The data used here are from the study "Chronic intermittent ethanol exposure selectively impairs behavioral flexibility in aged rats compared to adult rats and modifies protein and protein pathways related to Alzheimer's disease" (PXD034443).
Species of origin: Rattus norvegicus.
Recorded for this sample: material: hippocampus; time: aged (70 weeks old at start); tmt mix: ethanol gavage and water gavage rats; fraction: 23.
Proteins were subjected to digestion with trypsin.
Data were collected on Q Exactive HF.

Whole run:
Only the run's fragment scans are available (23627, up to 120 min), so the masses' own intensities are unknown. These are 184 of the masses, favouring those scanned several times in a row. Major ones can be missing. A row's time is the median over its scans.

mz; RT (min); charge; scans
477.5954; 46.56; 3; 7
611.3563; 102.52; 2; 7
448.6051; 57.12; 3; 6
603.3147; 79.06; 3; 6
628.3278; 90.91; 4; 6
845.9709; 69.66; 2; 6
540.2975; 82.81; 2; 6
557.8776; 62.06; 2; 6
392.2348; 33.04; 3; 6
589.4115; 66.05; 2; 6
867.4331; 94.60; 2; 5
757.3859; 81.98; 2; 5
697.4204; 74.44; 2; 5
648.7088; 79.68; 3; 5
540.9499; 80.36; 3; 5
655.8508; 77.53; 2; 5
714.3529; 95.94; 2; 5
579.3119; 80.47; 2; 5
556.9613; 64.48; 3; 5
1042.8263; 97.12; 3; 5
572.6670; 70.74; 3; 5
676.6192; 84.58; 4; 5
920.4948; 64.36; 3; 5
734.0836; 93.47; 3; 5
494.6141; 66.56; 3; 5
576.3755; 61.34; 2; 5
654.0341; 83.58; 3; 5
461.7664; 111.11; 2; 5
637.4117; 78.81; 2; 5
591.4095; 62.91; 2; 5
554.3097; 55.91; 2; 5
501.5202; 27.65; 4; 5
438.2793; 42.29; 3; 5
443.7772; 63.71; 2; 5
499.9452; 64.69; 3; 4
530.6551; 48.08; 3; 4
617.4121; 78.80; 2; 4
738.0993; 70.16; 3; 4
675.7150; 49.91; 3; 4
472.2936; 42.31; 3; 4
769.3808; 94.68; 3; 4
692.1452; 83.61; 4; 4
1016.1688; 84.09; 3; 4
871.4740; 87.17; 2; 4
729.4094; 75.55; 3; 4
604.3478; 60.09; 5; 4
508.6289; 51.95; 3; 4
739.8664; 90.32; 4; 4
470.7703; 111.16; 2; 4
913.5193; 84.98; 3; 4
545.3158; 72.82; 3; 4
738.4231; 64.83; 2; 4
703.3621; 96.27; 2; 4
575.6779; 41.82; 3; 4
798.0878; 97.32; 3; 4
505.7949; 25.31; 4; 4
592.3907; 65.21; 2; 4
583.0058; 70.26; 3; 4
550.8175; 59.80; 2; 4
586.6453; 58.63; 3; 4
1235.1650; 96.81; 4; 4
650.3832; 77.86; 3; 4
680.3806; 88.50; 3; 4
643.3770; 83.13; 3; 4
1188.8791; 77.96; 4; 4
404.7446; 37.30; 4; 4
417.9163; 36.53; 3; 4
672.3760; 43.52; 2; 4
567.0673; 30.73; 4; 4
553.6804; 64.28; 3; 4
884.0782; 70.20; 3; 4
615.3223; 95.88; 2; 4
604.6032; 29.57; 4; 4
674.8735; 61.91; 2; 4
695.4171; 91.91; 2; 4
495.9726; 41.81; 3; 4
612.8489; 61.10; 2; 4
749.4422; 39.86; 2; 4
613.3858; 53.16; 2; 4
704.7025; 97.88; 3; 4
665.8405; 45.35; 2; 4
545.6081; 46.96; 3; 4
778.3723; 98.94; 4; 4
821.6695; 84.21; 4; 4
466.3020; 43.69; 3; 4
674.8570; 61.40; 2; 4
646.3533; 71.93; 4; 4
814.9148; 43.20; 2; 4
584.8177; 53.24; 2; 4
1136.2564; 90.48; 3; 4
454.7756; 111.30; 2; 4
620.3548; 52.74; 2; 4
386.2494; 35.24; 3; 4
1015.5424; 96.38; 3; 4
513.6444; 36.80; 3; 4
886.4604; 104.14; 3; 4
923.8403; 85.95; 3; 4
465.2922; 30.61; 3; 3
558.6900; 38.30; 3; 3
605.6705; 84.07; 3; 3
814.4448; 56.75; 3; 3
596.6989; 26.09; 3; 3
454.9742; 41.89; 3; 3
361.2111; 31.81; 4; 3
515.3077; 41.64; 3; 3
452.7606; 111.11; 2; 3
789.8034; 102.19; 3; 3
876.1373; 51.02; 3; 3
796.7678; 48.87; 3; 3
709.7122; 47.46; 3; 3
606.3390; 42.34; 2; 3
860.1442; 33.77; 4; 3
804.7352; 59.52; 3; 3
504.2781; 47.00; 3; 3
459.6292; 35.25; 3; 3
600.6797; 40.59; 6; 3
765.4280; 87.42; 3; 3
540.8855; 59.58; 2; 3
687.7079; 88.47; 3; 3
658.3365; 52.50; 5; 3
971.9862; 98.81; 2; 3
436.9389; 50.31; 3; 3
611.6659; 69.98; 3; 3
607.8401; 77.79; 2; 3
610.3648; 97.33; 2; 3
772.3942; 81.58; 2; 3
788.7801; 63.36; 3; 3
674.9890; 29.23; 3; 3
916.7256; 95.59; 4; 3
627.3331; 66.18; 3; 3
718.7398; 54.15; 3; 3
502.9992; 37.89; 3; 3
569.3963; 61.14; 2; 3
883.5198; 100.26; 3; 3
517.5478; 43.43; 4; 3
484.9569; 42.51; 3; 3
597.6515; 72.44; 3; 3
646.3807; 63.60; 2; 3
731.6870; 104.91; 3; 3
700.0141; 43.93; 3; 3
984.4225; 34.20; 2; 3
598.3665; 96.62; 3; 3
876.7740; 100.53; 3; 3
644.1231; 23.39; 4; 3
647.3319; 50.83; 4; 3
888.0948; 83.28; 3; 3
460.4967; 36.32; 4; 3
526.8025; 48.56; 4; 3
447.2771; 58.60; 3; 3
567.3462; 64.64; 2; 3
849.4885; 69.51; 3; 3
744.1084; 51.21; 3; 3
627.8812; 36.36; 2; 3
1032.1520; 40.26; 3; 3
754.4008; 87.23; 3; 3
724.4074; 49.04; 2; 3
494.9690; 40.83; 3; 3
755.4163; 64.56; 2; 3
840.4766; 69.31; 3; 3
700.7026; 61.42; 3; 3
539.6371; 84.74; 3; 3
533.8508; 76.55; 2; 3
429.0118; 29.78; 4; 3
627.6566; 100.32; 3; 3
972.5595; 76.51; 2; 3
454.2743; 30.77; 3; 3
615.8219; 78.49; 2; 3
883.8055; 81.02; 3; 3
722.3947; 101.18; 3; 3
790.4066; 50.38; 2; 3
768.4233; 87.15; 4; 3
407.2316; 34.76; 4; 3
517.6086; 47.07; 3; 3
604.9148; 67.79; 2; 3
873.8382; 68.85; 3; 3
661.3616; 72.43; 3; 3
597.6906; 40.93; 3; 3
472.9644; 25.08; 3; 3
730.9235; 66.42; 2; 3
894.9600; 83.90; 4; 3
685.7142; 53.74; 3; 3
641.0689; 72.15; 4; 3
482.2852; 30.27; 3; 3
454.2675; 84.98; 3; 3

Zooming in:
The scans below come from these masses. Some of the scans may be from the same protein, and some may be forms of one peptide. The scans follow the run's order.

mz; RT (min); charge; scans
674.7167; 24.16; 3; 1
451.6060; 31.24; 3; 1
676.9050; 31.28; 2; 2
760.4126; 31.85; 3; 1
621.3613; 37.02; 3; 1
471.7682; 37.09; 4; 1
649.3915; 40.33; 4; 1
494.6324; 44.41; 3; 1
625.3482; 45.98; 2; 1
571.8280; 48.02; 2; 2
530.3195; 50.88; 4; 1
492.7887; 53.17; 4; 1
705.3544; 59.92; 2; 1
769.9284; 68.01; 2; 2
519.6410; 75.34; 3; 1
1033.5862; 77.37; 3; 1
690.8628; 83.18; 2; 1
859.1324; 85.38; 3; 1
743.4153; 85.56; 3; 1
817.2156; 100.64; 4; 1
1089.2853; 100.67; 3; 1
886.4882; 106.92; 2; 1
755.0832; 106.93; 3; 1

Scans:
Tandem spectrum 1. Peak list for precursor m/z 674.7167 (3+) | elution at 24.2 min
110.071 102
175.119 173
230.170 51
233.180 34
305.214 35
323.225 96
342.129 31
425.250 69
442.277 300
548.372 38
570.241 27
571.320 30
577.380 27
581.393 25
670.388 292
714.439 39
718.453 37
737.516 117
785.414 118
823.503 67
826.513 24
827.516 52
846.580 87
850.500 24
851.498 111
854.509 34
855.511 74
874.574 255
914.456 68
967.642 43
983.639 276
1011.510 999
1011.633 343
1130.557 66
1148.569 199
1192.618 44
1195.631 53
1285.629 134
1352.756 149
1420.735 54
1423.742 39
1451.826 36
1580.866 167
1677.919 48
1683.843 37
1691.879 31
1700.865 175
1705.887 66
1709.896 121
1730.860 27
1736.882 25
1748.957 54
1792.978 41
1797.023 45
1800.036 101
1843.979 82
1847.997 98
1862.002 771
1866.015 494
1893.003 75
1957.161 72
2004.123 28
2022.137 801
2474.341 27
Call: (+304.21)-K(+304.21)HHPEDVEPAVR (confidence 99%)
Source protein: Aldo-keto reductase family 1 member A1 (Akr1a1, P51635)
Fragment matches: 110.07 (immonium H), 175.12 (y1), 305.21 (tag ion), 342.13 (int PED), 425.25 (y4-17), 442.28 (y4), 570.24 (int PEDVE), 571.32 (y5), 670.39 (y6), 737.52 (b1), 785.41 (y7), 846.58 (a2), 874.57 (b2), 914.46 (y8), 983.64 (a3), 1011.51 (y9), 1011.63 (b3), 1130.56 (y10-18), 1148.57 (y10), 1285.63 (y11), 1352.76 (b6), 1451.83 (b7), 1580.87 (b8), 1677.92 (b9), 1748.96 (b10), 2022.14 (precursor)

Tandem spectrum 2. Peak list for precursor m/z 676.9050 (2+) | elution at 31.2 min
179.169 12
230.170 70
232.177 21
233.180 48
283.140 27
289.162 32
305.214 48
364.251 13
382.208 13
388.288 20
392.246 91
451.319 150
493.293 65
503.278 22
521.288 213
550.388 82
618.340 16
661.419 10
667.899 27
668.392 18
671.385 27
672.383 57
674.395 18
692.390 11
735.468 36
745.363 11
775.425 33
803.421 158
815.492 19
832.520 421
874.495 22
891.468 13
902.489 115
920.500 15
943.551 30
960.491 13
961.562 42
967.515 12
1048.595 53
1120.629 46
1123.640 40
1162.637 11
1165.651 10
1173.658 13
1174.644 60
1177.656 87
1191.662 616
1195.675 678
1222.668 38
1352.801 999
Call: (+304.21)-SEPGQVK(+304.21) (confidence 99%)
Source protein: Aldo-keto reductase family 1 member A1 (Akr1a1, P51635)
Fragment matches: 283.14 (int PGQ), 305.21 (tag ion), 364.25 (a1), 382.21 (int PGQV), 392.25 (b1), 451.32 (y1), 493.29 (a2), 503.28 (b2-18), 521.29 (b2), 550.39 (y2), 618.34 (b3), 661.42 (y3-17), 667.90 (precursor-18^2+), 668.39 (precursor-17^2+), 735.47 (y4), 775.43 (a5), 803.42 (b5), 815.49 (y5-17), 832.52 (y5), 874.50 (a6), 902.49 (b6), 943.55 (y6-18), 961.56 (y6), 1352.80 (precursor)

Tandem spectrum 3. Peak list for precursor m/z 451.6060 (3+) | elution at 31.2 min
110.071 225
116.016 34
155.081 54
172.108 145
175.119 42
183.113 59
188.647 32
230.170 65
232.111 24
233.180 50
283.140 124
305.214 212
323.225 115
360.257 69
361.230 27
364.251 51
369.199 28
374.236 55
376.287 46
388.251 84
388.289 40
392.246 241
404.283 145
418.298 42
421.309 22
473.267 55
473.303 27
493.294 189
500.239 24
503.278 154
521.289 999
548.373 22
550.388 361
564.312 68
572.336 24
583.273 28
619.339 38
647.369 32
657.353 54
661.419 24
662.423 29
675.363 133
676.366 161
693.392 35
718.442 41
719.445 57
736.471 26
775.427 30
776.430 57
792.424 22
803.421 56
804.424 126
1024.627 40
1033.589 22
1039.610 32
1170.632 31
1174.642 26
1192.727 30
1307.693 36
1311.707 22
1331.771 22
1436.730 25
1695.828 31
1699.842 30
The same neutral mass as scan 2, in a different charge state and at about the same time. The peaks in common include that scan's b1, b2, b5 and y2.
Call: (+304.21)-SEPGQVK(+304.21) (confidence 90%)
Source protein: Aldo-keto reductase family 1 member A1 (Akr1a1, P51635)
Fragment matches: 155.08 (int PG), 283.14 (int PGQ), 305.21 (tag ion), 364.25 (a1), 392.25 (b1), 493.29 (a2), 503.28 (b2-18), 521.29 (b2), 550.39 (y2), 647.37 (a4), 657.35 (b4-18), 661.42 (y3-17), 675.36 (b4), 718.44 (y4-17), 775.43 (a5), 803.42 (b5)

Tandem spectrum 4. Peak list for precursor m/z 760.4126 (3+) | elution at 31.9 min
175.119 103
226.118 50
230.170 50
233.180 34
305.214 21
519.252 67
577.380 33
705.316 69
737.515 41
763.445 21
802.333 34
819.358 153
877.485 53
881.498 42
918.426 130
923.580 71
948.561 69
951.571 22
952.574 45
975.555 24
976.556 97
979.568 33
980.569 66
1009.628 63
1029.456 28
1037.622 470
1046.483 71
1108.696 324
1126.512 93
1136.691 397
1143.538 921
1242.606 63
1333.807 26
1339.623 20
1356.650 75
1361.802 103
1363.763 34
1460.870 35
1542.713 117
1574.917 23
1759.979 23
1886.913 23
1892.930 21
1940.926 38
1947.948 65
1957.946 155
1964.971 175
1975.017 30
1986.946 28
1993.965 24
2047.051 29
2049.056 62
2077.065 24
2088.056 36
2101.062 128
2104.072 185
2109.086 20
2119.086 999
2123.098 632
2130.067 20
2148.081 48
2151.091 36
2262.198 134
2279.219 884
Call: (+304.21)-K(+304.21)GENVPQVNGENTER (confidence 99%)
Source protein: RNA binding motif protein 16 (Rbm16, A6KIQ1)
Fragment matches: 175.12 (y1), 305.21 (tag ion), 519.25 (y4), 705.32 (y6), 737.52 (b1), 802.33 (y7-17), 819.36 (y7), 918.43 (y8), 923.58 (b3), 1009.63 (a4), 1029.46 (y9-17), 1037.62 (b4), 1046.48 (y9), 1108.70 (a5), 1126.51 (y10-17), 1136.69 (b5), 1143.54 (y10), 1242.61 (y11), 1333.81 (a7), 1339.62 (y12-17), 1356.65 (y12), 1361.80 (b7), 1460.87 (b8), 1542.71 (y14), 1574.92 (b9), 2279.22 (precursor)

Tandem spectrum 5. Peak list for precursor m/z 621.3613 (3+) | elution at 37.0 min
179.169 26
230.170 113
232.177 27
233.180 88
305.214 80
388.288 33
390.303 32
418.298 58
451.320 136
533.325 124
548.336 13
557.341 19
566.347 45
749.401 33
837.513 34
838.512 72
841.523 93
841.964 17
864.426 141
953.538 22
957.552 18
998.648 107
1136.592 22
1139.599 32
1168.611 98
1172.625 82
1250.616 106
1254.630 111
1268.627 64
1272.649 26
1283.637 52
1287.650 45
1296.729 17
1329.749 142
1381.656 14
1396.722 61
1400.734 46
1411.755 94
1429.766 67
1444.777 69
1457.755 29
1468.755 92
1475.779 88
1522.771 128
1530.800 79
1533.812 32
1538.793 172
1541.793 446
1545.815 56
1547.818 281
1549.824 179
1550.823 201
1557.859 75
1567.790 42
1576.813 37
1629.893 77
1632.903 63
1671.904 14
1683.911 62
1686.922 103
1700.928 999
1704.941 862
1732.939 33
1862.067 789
Call: (+304.21)-LDSEDK(+304.21)DK(+304.21) (confidence 90%)
Source protein: Elongation factor 2 (Eef2, P05197)
Fragment matches: 305.21 (tag ion), 390.30 (a1), 418.30 (b1), 451.32 (y1), 533.33 (b2), 548.34 (y2-18), 557.34 (y4^2+), 566.35 (y2), 749.40 (b4), 864.43 (b5), 998.65 (y3), 1296.73 (b6), 1329.75 (y6), 1411.76 (b7), 1444.78 (y7), 1862.07 (precursor)

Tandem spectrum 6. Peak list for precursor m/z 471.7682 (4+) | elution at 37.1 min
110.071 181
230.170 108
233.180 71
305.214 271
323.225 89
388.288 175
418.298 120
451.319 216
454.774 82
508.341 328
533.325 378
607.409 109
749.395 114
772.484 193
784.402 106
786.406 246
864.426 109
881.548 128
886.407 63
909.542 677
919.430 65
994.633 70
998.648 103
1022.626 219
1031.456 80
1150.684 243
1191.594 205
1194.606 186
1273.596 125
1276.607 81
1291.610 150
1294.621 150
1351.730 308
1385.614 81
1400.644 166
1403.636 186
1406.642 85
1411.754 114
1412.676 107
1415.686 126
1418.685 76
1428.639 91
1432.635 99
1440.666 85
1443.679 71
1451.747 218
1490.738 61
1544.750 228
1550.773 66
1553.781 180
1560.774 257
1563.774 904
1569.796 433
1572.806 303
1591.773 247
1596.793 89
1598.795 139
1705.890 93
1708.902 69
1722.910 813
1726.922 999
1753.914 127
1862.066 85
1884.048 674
Call: (+304.21)-LDSEDK(+304.21)DK(+304.21), carrying a sodium ion in place of a proton (+21.982 Da) at an undetermined site (confidence 40%); else another sequence or form (confidence 60%)
Source protein: Elongation factor 2 (Eef2, P05197), if the peptide is right
Fragment matches: 305.21 (tag ion), 418.30 (b1), 451.32 (y1), 533.33 (b2), 749.40 (b4), 886.41 (b5), 998.65 (y3), 1351.73 (y6), 1884.05 (precursor)

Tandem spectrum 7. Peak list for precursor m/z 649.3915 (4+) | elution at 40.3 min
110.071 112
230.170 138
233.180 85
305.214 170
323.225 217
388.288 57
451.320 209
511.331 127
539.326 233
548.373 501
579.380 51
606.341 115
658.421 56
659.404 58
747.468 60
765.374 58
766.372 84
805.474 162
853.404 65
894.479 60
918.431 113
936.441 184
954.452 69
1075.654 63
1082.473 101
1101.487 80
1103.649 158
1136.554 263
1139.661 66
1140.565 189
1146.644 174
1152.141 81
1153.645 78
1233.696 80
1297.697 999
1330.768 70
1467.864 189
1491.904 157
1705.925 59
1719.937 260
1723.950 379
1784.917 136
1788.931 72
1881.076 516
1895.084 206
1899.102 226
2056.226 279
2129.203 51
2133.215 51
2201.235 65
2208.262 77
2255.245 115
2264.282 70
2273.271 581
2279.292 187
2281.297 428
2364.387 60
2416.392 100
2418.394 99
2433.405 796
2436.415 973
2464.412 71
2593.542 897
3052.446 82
Call: no confident match

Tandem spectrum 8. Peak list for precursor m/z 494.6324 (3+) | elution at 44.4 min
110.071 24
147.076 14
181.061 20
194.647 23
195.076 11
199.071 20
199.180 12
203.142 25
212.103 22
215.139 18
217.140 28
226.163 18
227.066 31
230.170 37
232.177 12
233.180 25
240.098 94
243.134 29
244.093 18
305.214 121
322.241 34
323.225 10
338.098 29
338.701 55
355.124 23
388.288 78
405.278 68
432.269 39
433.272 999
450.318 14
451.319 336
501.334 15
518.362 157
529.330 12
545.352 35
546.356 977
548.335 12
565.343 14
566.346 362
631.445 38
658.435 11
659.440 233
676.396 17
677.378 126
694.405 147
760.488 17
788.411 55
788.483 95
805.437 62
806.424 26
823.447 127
Call: (+304.21)-QIIEQDK(+304.21) (confidence 99%)
Source protein: Tight junction protein 2 (Tjp2, A0ABK0LFN1)
Fragment matches: 215.14 (int IE-28), 226.16 (y1^2+), 243.13 (int IE), 244.09 (int QD), 305.21 (tag ion), 338.70 (y3-18^2+), 405.28 (a1), 433.27 (b1), 451.32 (y1), 518.36 (a2), 529.33 (b2-17), 546.36 (b2), 548.34 (y2-18), 566.35 (y2), 631.45 (a3), 659.44 (b3), 676.40 (y3-18), 677.38 (y3-17), 694.41 (y3), 760.49 (a4), 788.48 (b4), 805.44 (y4-18), 806.42 (y4-17), 823.45 (y4)

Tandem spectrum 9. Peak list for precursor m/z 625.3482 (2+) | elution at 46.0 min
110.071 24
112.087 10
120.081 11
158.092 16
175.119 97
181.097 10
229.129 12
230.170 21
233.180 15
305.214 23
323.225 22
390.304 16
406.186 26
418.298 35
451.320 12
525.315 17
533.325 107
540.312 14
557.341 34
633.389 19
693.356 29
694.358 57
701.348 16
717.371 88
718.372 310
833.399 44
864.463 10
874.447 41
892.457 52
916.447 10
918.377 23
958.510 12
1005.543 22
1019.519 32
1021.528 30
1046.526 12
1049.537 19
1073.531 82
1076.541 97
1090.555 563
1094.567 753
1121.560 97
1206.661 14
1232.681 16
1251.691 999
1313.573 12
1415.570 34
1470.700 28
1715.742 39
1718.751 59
Call: (+304.21)-IDC(+57.02)PTLAR (confidence 90%)
Source protein: cGMP-dependent 3',5'-cyclic phosphodiesterase (Pde2a, Q01062)
Fragment matches: 112.09 (immonium R-17), 158.09 (y1-17), 175.12 (y1), 229.13 (y2-17), 305.21 (tag ion), 390.30 (a1), 418.30 (b1), 533.33 (b2), 540.31 (y5-17), 557.34 (y5), 693.36 (b3), 717.37 (y6)

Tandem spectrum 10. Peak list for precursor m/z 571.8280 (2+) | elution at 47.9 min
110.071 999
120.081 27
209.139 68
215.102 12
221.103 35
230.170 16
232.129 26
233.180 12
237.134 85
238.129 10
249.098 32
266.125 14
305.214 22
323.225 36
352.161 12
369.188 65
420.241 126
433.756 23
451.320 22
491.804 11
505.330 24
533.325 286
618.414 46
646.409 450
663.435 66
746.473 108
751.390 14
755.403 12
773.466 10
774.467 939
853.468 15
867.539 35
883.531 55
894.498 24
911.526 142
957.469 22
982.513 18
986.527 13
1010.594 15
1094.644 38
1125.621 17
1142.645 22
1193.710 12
Call: (+304.21)-DLLQHVN (confidence 95%)
Source protein: Monoglyceride lipase (Mgll, Q8R431)
Fragment matches: 110.07 (immonium H), 209.14 (int HV-28), 215.10 (y2-17), 232.13 (y2), 237.13 (int HV), 238.13 (int QH-28), 266.13 (int QH), 305.21 (tag ion), 352.16 (y3-17), 369.19 (y3), 420.24 (b1), 505.33 (a2), 533.33 (b2), 618.41 (a3), 646.41 (b3), 746.47 (a4), 774.47 (b4), 883.53 (a5), 894.50 (b5-17), 911.53 (b5), 1010.59 (b6), 1142.65 (precursor)

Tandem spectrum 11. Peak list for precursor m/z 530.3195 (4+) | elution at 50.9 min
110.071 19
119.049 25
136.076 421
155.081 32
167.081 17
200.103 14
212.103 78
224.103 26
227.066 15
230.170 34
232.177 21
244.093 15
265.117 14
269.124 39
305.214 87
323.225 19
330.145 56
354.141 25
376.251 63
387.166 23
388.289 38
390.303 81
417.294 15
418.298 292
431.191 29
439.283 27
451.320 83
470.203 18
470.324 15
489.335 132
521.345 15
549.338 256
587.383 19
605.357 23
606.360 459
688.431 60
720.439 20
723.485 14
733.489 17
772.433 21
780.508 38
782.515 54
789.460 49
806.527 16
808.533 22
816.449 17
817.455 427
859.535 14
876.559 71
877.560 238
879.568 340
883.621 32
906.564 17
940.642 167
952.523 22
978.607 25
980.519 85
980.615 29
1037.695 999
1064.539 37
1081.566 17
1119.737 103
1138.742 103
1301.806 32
Call: (+304.21)-IMGPNYTPGK(+304.21)K(+304.21) (confidence 99%)
Source protein: Elongation factor 2 (Eef2, P05197)
Fragment matches: 136.08 (immonium Y), 155.08 (int GP), 212.10 (int PN), 265.12 (int YT), 269.12 (int GPN), 305.21 (tag ion), 390.30 (a1), 418.30 (b1), 451.32 (y1), 521.35 (a2), 549.34 (b2), 587.38 (int PGK(+304.21)), 606.36 (b3), 688.43 (int TPGK(+304.21)), 789.46 (a5), 817.46 (b5), 883.62 (y2), 940.64 (y3), 952.52 (a6), 980.52 (b6), 1037.70 (y4), 1064.54 (b7-17), 1081.57 (b7), 1138.74 (y5), 1301.81 (y6)

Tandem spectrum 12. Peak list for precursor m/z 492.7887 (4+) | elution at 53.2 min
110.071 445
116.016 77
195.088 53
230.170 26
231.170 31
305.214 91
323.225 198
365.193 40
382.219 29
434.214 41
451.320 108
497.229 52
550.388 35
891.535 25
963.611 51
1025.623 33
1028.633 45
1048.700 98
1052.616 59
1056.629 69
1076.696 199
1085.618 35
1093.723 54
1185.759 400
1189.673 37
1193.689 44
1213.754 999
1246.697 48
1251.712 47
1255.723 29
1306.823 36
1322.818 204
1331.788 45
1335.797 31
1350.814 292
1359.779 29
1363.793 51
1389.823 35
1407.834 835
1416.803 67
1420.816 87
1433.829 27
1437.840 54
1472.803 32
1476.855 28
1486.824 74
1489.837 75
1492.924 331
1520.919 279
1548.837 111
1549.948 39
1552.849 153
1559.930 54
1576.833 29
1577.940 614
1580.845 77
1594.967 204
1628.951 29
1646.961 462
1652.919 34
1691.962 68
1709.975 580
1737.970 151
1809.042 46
Call: unidentified

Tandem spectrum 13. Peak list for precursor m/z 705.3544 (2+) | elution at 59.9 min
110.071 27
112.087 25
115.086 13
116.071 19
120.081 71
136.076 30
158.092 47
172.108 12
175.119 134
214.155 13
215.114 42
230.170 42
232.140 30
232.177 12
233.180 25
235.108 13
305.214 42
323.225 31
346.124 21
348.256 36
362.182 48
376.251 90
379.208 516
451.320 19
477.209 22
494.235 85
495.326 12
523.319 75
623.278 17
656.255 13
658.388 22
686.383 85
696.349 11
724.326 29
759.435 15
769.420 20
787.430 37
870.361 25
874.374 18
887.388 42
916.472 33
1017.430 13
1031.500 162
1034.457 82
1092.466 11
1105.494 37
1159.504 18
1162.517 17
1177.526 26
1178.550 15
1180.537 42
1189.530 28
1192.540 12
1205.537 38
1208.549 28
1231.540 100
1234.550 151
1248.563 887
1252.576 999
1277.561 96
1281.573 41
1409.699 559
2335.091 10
Call: (+304.21)-AFYTEDFGR (confidence 99%)
Source protein: Apical junction component 1 homolog (Ajm1, D3ZTF0)
Fragment matches: 112.09 (immonium R-17), 120.08 (immonium F), 136.08 (immonium Y), 158.09 (y1-17), 175.12 (y1), 215.11 (y2-17), 232.14 (y2), 305.21 (tag ion), 346.12 (int TED), 348.26 (a1), 362.18 (y3-17), 376.25 (b1), 379.21 (y3), 477.21 (y4-17), 494.24 (y4), 495.33 (a2), 523.32 (b2), 623.28 (y5), 658.39 (a3), 686.38 (b3), 696.35 (precursor-18^2+), 724.33 (y6), 759.44 (a4), 769.42 (b4-18), 787.43 (b4), 870.36 (y7-17), 887.39 (y7), 916.47 (b5), 1017.43 (y8-17), 1031.50 (b6), 1034.46 (y8), 1409.70 (precursor)

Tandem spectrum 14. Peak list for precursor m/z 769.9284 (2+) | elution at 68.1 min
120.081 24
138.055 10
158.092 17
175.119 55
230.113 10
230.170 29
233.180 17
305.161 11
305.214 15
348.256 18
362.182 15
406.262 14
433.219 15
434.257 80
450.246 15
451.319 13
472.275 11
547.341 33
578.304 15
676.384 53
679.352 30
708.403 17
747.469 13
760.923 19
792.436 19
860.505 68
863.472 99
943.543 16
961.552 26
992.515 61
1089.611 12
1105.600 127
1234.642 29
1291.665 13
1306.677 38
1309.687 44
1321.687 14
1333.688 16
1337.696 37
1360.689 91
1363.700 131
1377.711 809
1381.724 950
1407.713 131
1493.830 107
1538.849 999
Call: (+304.21)-EIEAITQAGFR (confidence 99%)
Source protein: Beta-hexosaminidase subunit alpha (Hexa, Q641X3)
Fragment matches: 120.08 (immonium F), 158.09 (y1-17), 175.12 (y1), 305.16 (y2-17), 305.21 (tag ion), 362.18 (y3-17), 406.26 (a1), 433.22 (y4-17), 434.26 (b1), 450.25 (y4), 547.34 (b2), 578.30 (y5), 676.38 (b3), 679.35 (y6), 760.92 (precursor-18^2+), 792.44 (y7), 860.51 (b5), 863.47 (y8), 943.54 (b6-18), 961.55 (b6), 992.52 (y9), 1089.61 (b7), 1105.60 (y10), 1538.85 (precursor)

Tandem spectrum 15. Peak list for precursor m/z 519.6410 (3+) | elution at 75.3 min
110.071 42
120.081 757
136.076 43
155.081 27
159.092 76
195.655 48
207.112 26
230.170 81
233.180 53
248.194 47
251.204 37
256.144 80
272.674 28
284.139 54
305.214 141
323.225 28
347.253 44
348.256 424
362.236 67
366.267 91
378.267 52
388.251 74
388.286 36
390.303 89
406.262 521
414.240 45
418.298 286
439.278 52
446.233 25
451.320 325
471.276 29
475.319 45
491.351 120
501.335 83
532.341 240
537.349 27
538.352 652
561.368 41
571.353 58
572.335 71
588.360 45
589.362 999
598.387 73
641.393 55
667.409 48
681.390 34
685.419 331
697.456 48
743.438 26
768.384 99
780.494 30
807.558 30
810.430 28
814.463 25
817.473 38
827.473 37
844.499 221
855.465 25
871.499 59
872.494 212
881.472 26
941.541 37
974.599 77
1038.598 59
Call: (+304.21)-INGPWFSK(+304.21) (confidence 99%)
Source protein: cGMP-dependent 3',5'-cyclic phosphodiesterase (Pde2a, Q01062)
Fragment matches: 120.08 (immonium F), 155.08 (int GP), 159.09 (immonium W), 256.14 (int PW-28), 284.14 (int PW), 305.21 (tag ion), 390.30 (a1), 418.30 (b1), 451.32 (y1), 532.34 (b2), 538.35 (y2), 561.37 (a3), 571.35 (b3-18), 572.34 (b3-17), 589.36 (b3), 667.41 (y3-18), 685.42 (y3), 844.50 (a5), 855.47 (b5-17), 871.50 (y4), 872.49 (b5)

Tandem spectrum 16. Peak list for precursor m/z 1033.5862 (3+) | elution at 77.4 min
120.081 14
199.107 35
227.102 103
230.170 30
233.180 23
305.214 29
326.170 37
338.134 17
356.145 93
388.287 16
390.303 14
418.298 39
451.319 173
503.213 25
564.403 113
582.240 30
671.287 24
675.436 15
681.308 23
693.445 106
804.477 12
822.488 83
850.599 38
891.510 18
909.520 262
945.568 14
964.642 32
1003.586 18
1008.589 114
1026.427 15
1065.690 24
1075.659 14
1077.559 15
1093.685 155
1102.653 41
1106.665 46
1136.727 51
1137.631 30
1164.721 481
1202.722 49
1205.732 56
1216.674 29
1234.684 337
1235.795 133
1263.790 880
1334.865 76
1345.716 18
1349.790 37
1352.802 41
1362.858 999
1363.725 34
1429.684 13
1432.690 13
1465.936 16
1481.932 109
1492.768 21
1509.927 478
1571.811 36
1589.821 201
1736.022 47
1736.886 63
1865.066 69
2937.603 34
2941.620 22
Call: (+304.21)-IK(+304.21)NEAVVFPEEPEVSEELK(+304.21) (confidence 99%)
Source protein: Calcium/calmodulin-dependent protein kinase kinase 1 (Camkk1, P97756)
Fragment matches: 120.08 (immonium F), 199.11 (int PE-28), 227.10 (int PE), 305.21 (tag ion), 326.17 (int PEV), 338.13 (int PEE-18), 356.15 (int PEE), 390.30 (a1), 418.30 (b1), 451.32 (y1), 503.21 (int FPEE), 564.40 (y2), 582.24 (int PEEPE), 671.29 (int PEVSEE), 675.44 (y3-18), 681.31 (int PEEPEV), 693.45 (y3), 804.48 (y4-18), 822.49 (y4), 850.60 (b2), 891.51 (y5-18), 909.52 (y5), 964.64 (b3), 1008.59 (y6), 1065.69 (a4), 1093.69 (b4), 1136.73 (a5), 1137.63 (y7), 1164.72 (b5), 1216.67 (y8-18), 1234.68 (y8), 1235.80 (a6), 1263.79 (b6), 1334.87 (a7), 1345.72 (y9-18), 1362.86 (b7), 1363.73 (y9), 1481.93 (a8), 1492.77 (y10), 1509.93 (b8), 1571.81 (y11-18), 1589.82 (y11), 1736.02 (b10), 1736.89 (y12), 1865.07 (b11)

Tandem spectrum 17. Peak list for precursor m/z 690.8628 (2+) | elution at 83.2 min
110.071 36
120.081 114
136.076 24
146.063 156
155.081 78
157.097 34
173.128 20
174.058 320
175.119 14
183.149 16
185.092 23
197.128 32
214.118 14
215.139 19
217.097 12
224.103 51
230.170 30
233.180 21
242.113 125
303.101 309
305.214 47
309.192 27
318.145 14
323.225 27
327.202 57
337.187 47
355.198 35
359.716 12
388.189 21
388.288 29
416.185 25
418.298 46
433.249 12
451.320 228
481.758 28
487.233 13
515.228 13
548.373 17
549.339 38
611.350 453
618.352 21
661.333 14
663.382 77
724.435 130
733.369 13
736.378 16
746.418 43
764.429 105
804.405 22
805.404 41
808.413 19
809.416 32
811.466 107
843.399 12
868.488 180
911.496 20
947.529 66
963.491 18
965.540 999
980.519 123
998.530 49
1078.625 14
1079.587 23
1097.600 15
Call: (+42.01)-MEIPGSLC(+57.02)K(+304.21) (confidence 99%)
Source protein: Bifunctional 3'-phosphoadenosine 5'-phosphosulfate synthase 1 (Papss1, A0A0G2K0L0)
Fragment matches: 146.06 (a1), 155.08 (int PG), 174.06 (b1), 224.10 (int PGS-18), 242.11 (int PGS), 303.10 (b2), 305.21 (tag ion), 355.20 (int IPGS), 388.19 (a3), 416.19 (b3), 451.32 (y1), 515.23 (int PGSLC(+57.02)), 611.35 (y2), 724.44 (y3), 811.47 (y4), 868.49 (y5), 947.53 (y6-18), 965.54 (y6), 1078.63 (y7)

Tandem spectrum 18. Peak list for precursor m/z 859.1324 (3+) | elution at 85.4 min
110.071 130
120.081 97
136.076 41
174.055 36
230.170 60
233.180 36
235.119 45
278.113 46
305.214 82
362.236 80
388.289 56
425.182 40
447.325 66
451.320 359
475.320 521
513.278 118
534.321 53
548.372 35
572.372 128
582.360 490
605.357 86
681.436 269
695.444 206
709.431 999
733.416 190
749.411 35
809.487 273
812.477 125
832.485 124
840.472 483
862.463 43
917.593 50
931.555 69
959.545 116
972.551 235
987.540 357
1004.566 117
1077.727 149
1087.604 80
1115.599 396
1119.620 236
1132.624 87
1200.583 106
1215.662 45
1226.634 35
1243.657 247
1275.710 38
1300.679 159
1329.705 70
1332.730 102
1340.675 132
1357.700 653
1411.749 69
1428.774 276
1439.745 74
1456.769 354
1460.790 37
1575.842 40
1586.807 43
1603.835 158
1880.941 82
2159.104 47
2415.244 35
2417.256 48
Call: (+304.21)-GLPHMFQQGGVFYNIMK(+304.21) (confidence 99%)
Source protein: Deubiquitinating protein VCPIP1 (Vcpip1, Q8CF97)
Fragment matches: 110.07 (immonium H), 120.08 (immonium F), 136.08 (immonium Y), 235.12 (int PH), 278.11 (int YN), 305.21 (tag ion), 362.24 (b1), 425.18 (int FYN), 447.33 (a2), 451.32 (y1), 475.32 (b2), 572.37 (b3), 582.36 (y2), 681.44 (a4), 695.44 (y3), 709.43 (b4), 809.49 (y4), 812.48 (a5), 840.47 (b5), 959.55 (a6), 972.55 (y5), 987.54 (b6), 1087.60 (a7), 1115.60 (b7), 1119.62 (y6), 1215.66 (a8), 1226.63 (b8-17), 1243.66 (b8), 1275.71 (y8), 1300.68 (b9), 1329.71 (a10), 1332.73 (y9), 1340.68 (b10-17), 1357.70 (b10), 1428.77 (a11), 1439.75 (b11-17), 1456.77 (b11), 1460.79 (y10), 1575.84 (a12), 1586.81 (b12-17), 1603.84 (b12), 1880.94 (b14)

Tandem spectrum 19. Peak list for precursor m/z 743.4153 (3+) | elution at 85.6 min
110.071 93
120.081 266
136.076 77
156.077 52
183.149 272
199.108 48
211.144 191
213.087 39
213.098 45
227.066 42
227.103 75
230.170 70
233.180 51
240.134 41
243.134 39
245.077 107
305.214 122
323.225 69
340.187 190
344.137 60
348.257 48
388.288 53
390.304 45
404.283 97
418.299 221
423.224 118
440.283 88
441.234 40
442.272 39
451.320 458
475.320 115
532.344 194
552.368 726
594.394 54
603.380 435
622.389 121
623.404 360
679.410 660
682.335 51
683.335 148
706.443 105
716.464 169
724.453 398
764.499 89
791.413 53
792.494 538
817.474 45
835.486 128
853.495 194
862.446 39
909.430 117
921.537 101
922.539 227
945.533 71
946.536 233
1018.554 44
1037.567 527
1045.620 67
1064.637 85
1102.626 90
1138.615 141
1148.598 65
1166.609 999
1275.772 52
Call: (+304.21)-LGFGLEDEPLETATK(+304.21) (confidence 99%)
Source protein: Erlin-2 (Erlin2, B5DEH2)
Fragment matches: 120.08 (immonium F), 183.15 (int PL-28), 199.11 (int EP-28), 211.14 (int PL), 227.07 (int ED-18), 227.10 (int EP), 243.13 (int LE), 245.08 (int ED), 305.21 (tag ion), 340.19 (int EPL), 390.30 (a1), 418.30 (b1), 441.23 (int PLET), 451.32 (y1), 475.32 (b2), 552.37 (y2), 594.39 (a3), 622.39 (b3), 623.40 (y3), 679.41 (b4), 706.44 (y4-18), 724.45 (y4), 764.50 (a5), 792.49 (b5), 835.49 (y5-18), 853.50 (y5), 921.54 (b6), 1018.55 (b7-18), 1045.62 (y7-18)

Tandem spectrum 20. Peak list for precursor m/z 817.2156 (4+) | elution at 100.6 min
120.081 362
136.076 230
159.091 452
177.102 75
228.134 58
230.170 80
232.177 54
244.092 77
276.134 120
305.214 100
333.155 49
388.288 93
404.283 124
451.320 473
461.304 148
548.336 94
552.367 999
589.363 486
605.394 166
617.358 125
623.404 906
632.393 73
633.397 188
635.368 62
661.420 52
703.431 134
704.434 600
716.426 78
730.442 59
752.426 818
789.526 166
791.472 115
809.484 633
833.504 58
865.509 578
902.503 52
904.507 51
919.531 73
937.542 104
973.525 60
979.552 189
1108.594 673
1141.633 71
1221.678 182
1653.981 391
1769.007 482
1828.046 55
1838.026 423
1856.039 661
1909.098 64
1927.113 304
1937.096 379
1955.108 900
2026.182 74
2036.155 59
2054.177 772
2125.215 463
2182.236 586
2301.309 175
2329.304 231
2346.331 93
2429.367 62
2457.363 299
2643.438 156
Call: (+304.21)-GVQYLNEIK(+304.21)DSVVAGFQWATK(+304.21) (confidence 99%)
Source protein: Elongation factor 2 (Eef2, P05197)
Fragment matches: 120.08 (immonium F), 136.08 (immonium Y), 159.09 (immonium W), 228.13 (int VQ), 244.09 (int NE), 276.13 (int FQ), 305.21 (tag ion), 333.16 (int GFQ), 451.32 (y1), 461.30 (b2), 548.34 (int K(+304.21)D), 552.37 (y2), 589.36 (b3), 605.39 (y3-18), 617.36 (int K(+304.21)DS-18), 623.40 (y3), 635.37 (int K(+304.21)DS), 661.42 (int IK(+304.21)D), 752.43 (b4), 791.47 (y4-18), 809.48 (y4), 865.51 (b5), 919.53 (y5-18), 937.54 (y5), 979.55 (b6), 1108.59 (b7), 1141.63 (y7), 1221.68 (b8), 1653.98 (b9), 1769.01 (b10), 1828.05 (a11), 1838.03 (b11-18), 1856.04 (b11), 1927.11 (a12), 1937.10 (b12-18), 1955.11 (b12), 2026.18 (a13), 2036.16 (b13-18), 2054.18 (b13), 2125.22 (b14), 2182.24 (b15), 2301.31 (a16), 2329.30 (b16), 2429.37 (a17), 2457.36 (b17), 2643.44 (b18)

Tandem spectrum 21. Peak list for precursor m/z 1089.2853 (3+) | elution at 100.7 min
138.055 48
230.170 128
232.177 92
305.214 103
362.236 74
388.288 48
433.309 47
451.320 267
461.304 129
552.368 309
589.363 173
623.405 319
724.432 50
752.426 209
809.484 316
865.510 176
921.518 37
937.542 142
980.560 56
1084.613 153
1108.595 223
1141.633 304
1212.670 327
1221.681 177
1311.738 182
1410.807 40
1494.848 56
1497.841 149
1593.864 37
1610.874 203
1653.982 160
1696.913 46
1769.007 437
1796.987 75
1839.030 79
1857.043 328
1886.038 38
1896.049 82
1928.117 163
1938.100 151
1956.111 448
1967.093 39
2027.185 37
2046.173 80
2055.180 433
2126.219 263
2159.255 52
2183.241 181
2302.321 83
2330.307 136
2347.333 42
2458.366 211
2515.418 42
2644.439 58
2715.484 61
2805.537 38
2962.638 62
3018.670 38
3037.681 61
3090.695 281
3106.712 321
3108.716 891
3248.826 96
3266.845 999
The same neutral mass as scan 20, in a different charge state and at about the same time. Recurring here: that scan's b9, b10, y1, y2, y3, y4, y5 and y7.
Call: (+304.21)-GVQYLNEIK(+304.21)DSVVAGFQWATK(+304.21) (confidence 99%)
Source protein: Elongation factor 2 (Eef2, P05197)
Fragment matches: 305.21 (tag ion), 362.24 (b1), 433.31 (a2), 451.32 (y1), 461.30 (b2), 552.37 (y2), 589.36 (b3), 623.41 (y3), 724.43 (a4), 752.43 (b4), 809.48 (y4), 865.51 (b5), 937.54 (y5), 1084.61 (y6), 1108.60 (b7), 1141.63 (y7), 1212.67 (y8), 1221.68 (b8), 1311.74 (y9), 1410.81 (y10), 1497.84 (y11), 1653.98 (b9), 1769.01 (b10), 1839.03 (b11-17), 2805.54 (y19)

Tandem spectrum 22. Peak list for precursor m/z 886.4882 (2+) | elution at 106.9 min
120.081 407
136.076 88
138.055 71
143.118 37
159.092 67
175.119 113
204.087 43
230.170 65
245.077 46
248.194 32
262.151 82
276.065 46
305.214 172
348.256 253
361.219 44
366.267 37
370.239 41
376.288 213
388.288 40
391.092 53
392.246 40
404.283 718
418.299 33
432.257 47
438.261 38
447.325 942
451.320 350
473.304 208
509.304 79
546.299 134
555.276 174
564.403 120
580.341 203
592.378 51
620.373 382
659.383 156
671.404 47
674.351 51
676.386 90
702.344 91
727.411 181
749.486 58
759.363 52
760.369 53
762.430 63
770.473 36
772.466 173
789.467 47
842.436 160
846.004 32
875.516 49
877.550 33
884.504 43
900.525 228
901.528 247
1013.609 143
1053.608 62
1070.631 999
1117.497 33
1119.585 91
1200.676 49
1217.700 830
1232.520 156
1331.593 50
Call: (+304.21)-VC(+47.98)FGIQLLNAVSR (confidence 90%)
Source protein: Monoglyceride lipase (Mgll, Q8R431)
Fragment matches: 120.08 (immonium F), 175.12 (y1), 262.15 (y2), 305.21 (tag ion), 361.22 (y3), 376.29 (a1), 404.28 (b1), 432.26 (y4), 546.30 (y5), 555.28 (b2), 659.38 (y6), 674.35 (a3), 702.34 (b3), 759.36 (b4), 772.47 (y7), 900.53 (y8), 901.53 (y8 isotope), 1013.61 (y9), 1053.61 (y10-17), 1070.63 (y10), 1200.68 (y11-17), 1217.70 (y11)

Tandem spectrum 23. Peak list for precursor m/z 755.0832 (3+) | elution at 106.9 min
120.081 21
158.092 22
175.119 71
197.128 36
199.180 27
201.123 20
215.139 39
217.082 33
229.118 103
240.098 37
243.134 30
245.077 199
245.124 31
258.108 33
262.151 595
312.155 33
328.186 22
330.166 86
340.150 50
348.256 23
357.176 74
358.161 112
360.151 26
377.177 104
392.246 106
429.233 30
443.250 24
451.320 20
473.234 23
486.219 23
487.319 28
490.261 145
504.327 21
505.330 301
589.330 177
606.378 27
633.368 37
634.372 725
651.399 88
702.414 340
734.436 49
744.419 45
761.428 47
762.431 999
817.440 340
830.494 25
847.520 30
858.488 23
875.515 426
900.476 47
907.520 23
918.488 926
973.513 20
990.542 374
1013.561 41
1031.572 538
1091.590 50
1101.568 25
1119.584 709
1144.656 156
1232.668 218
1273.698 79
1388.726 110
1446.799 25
Call: (+304.21)-SLEQLDELITDLVIDSR (confidence 99%)
Source protein: Apical junction component 1 homolog (Ajm1, D3ZTF0)
Fragment matches: 158.09 (y1-17), 175.12 (y1), 197.13 (int IT-18), 201.12 (int LD-28), 215.14 (int IT), 217.08 (int TD), 229.12 (int LD), 240.10 (int EQ-18), 243.13 (int LE), 245.08 (int DE), 245.12 (y2-17), 258.11 (int EQ), 262.15 (y2), 312.16 (int ITD-18), 328.19 (int DLV), 330.17 (int ITD), 340.15 (int LDE-18), 357.18 (int QLD), 358.16 (int LDE), 360.15 (y3-17), 377.18 (y3), 392.25 (b1), 429.23 (int TDLV), 443.25 (int LITD), 473.23 (y4-17), 486.22 (int EQLD), 487.32 (b2-18), 490.26 (y4), 505.33 (b2), 589.33 (y5), 606.38 (a3), 634.37 (b3), 702.41 (y6), 734.44 (a4), 744.42 (b4-18), 762.43 (b4), 817.44 (y7), 847.52 (a5), 858.49 (b5-17), 875.52 (b5), 900.48 (y8-18), 918.49 (y8), 973.51 (b6-17), 990.54 (b6), 1013.56 (y9-18), 1031.57 (y9), 1091.59 (a7), 1101.57 (b7-18), 1119.58 (b7), 1144.66 (y10), 1232.67 (b8), 1273.70 (y11), 1388.73 (y12), 1446.80 (b10)

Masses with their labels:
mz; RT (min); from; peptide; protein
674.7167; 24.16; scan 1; (+304.21)-K(+304.21)HHPEDVEPAVR; Akr1a1
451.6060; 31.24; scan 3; (+304.21)-SEPGQVK(+304.21); Akr1a1
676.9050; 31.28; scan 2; (+304.21)-SEPGQVK(+304.21); Akr1a1
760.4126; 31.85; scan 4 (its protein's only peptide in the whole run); (+304.21)-K(+304.21)GENVPQVNGENTER; Rbm16 (rests on one peptide)
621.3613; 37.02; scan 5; (+304.21)-LDSEDK(+304.21)DK(+304.21); Eef2
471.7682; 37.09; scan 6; (+304.21)-LDSEDK(+304.21)DK(+304.21) plus a sodium ion in place of a proton (+21.982 Da), site not determined (only a guess); Eef2, if the peptide is right
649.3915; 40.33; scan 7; no label; -
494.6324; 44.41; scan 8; (+304.21)-QIIEQDK(+304.21); Tjp2
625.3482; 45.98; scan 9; (+304.21)-IDC(+57.02)PTLAR; Pde2a
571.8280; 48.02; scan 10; (+304.21)-DLLQHVN; Mgll
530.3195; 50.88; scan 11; (+304.21)-IMGPNYTPGK(+304.21)K(+304.21); Eef2
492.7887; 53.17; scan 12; no label; -
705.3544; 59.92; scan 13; (+304.21)-AFYTEDFGR; Ajm1
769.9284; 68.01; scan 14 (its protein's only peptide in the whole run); (+304.21)-EIEAITQAGFR; Hexa (rests on one peptide)
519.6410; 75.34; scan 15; (+304.21)-INGPWFSK(+304.21); Pde2a
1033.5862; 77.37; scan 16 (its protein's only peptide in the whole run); (+304.21)-IK(+304.21)NEAVVFPEEPEVSEELK(+304.21); Camkk1 (rests on one peptide)
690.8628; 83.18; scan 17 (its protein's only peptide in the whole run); (+42.01)-MEIPGSLC(+57.02)K(+304.21); Papss1 (rests on one peptide)
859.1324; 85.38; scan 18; (+304.21)-GLPHMFQQGGVFYNIMK(+304.21); Vcpip1
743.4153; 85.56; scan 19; (+304.21)-LGFGLEDEPLETATK(+304.21); Erlin2
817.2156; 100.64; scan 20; (+304.21)-GVQYLNEIK(+304.21)DSVVAGFQWATK(+304.21); Eef2
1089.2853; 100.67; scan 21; (+304.21)-GVQYLNEIK(+304.21)DSVVAGFQWATK(+304.21); Eef2
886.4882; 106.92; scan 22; (+304.21)-VC(+47.98)FGIQLLNAVSR; Mgll
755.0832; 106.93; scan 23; (+304.21)-SLEQLDELITDLVIDSR; Ajm1

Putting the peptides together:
- Scans 1, 2 and 3: 2 peptides of Aldo-keto reductase family 1 member A1 (Akr1a1, P51635). These scans cover residues 24-30 and 85-96 of its 325 residues.
- Scans 5, 11, 20 and 21: 3 peptides of Elongation factor 2 (Eef2, P05197). These scans cover residues 323-330, 429-439 and 668-688 of its 858 residues. Scan 6 may belong here too.
- Scans 9 and 15: 2 peptides of cGMP-dependent 3',5'-cyclic phosphodiesterase (Pde2a, Q01062). These scans cover residues 512-519 and 622-629 of its 928 residues.
- Scans 10 and 22: 2 peptides of Monoglyceride lipase (Mgll, Q8R431). These scans cover residues 99-105 and 207-219 of its 303 residues.
- Scans 13 and 23: 2 peptides of Apical junction component 1 homolog (Ajm1, D3ZTF0). These scans cover residues 373-381 and 576-592 of its 974 residues.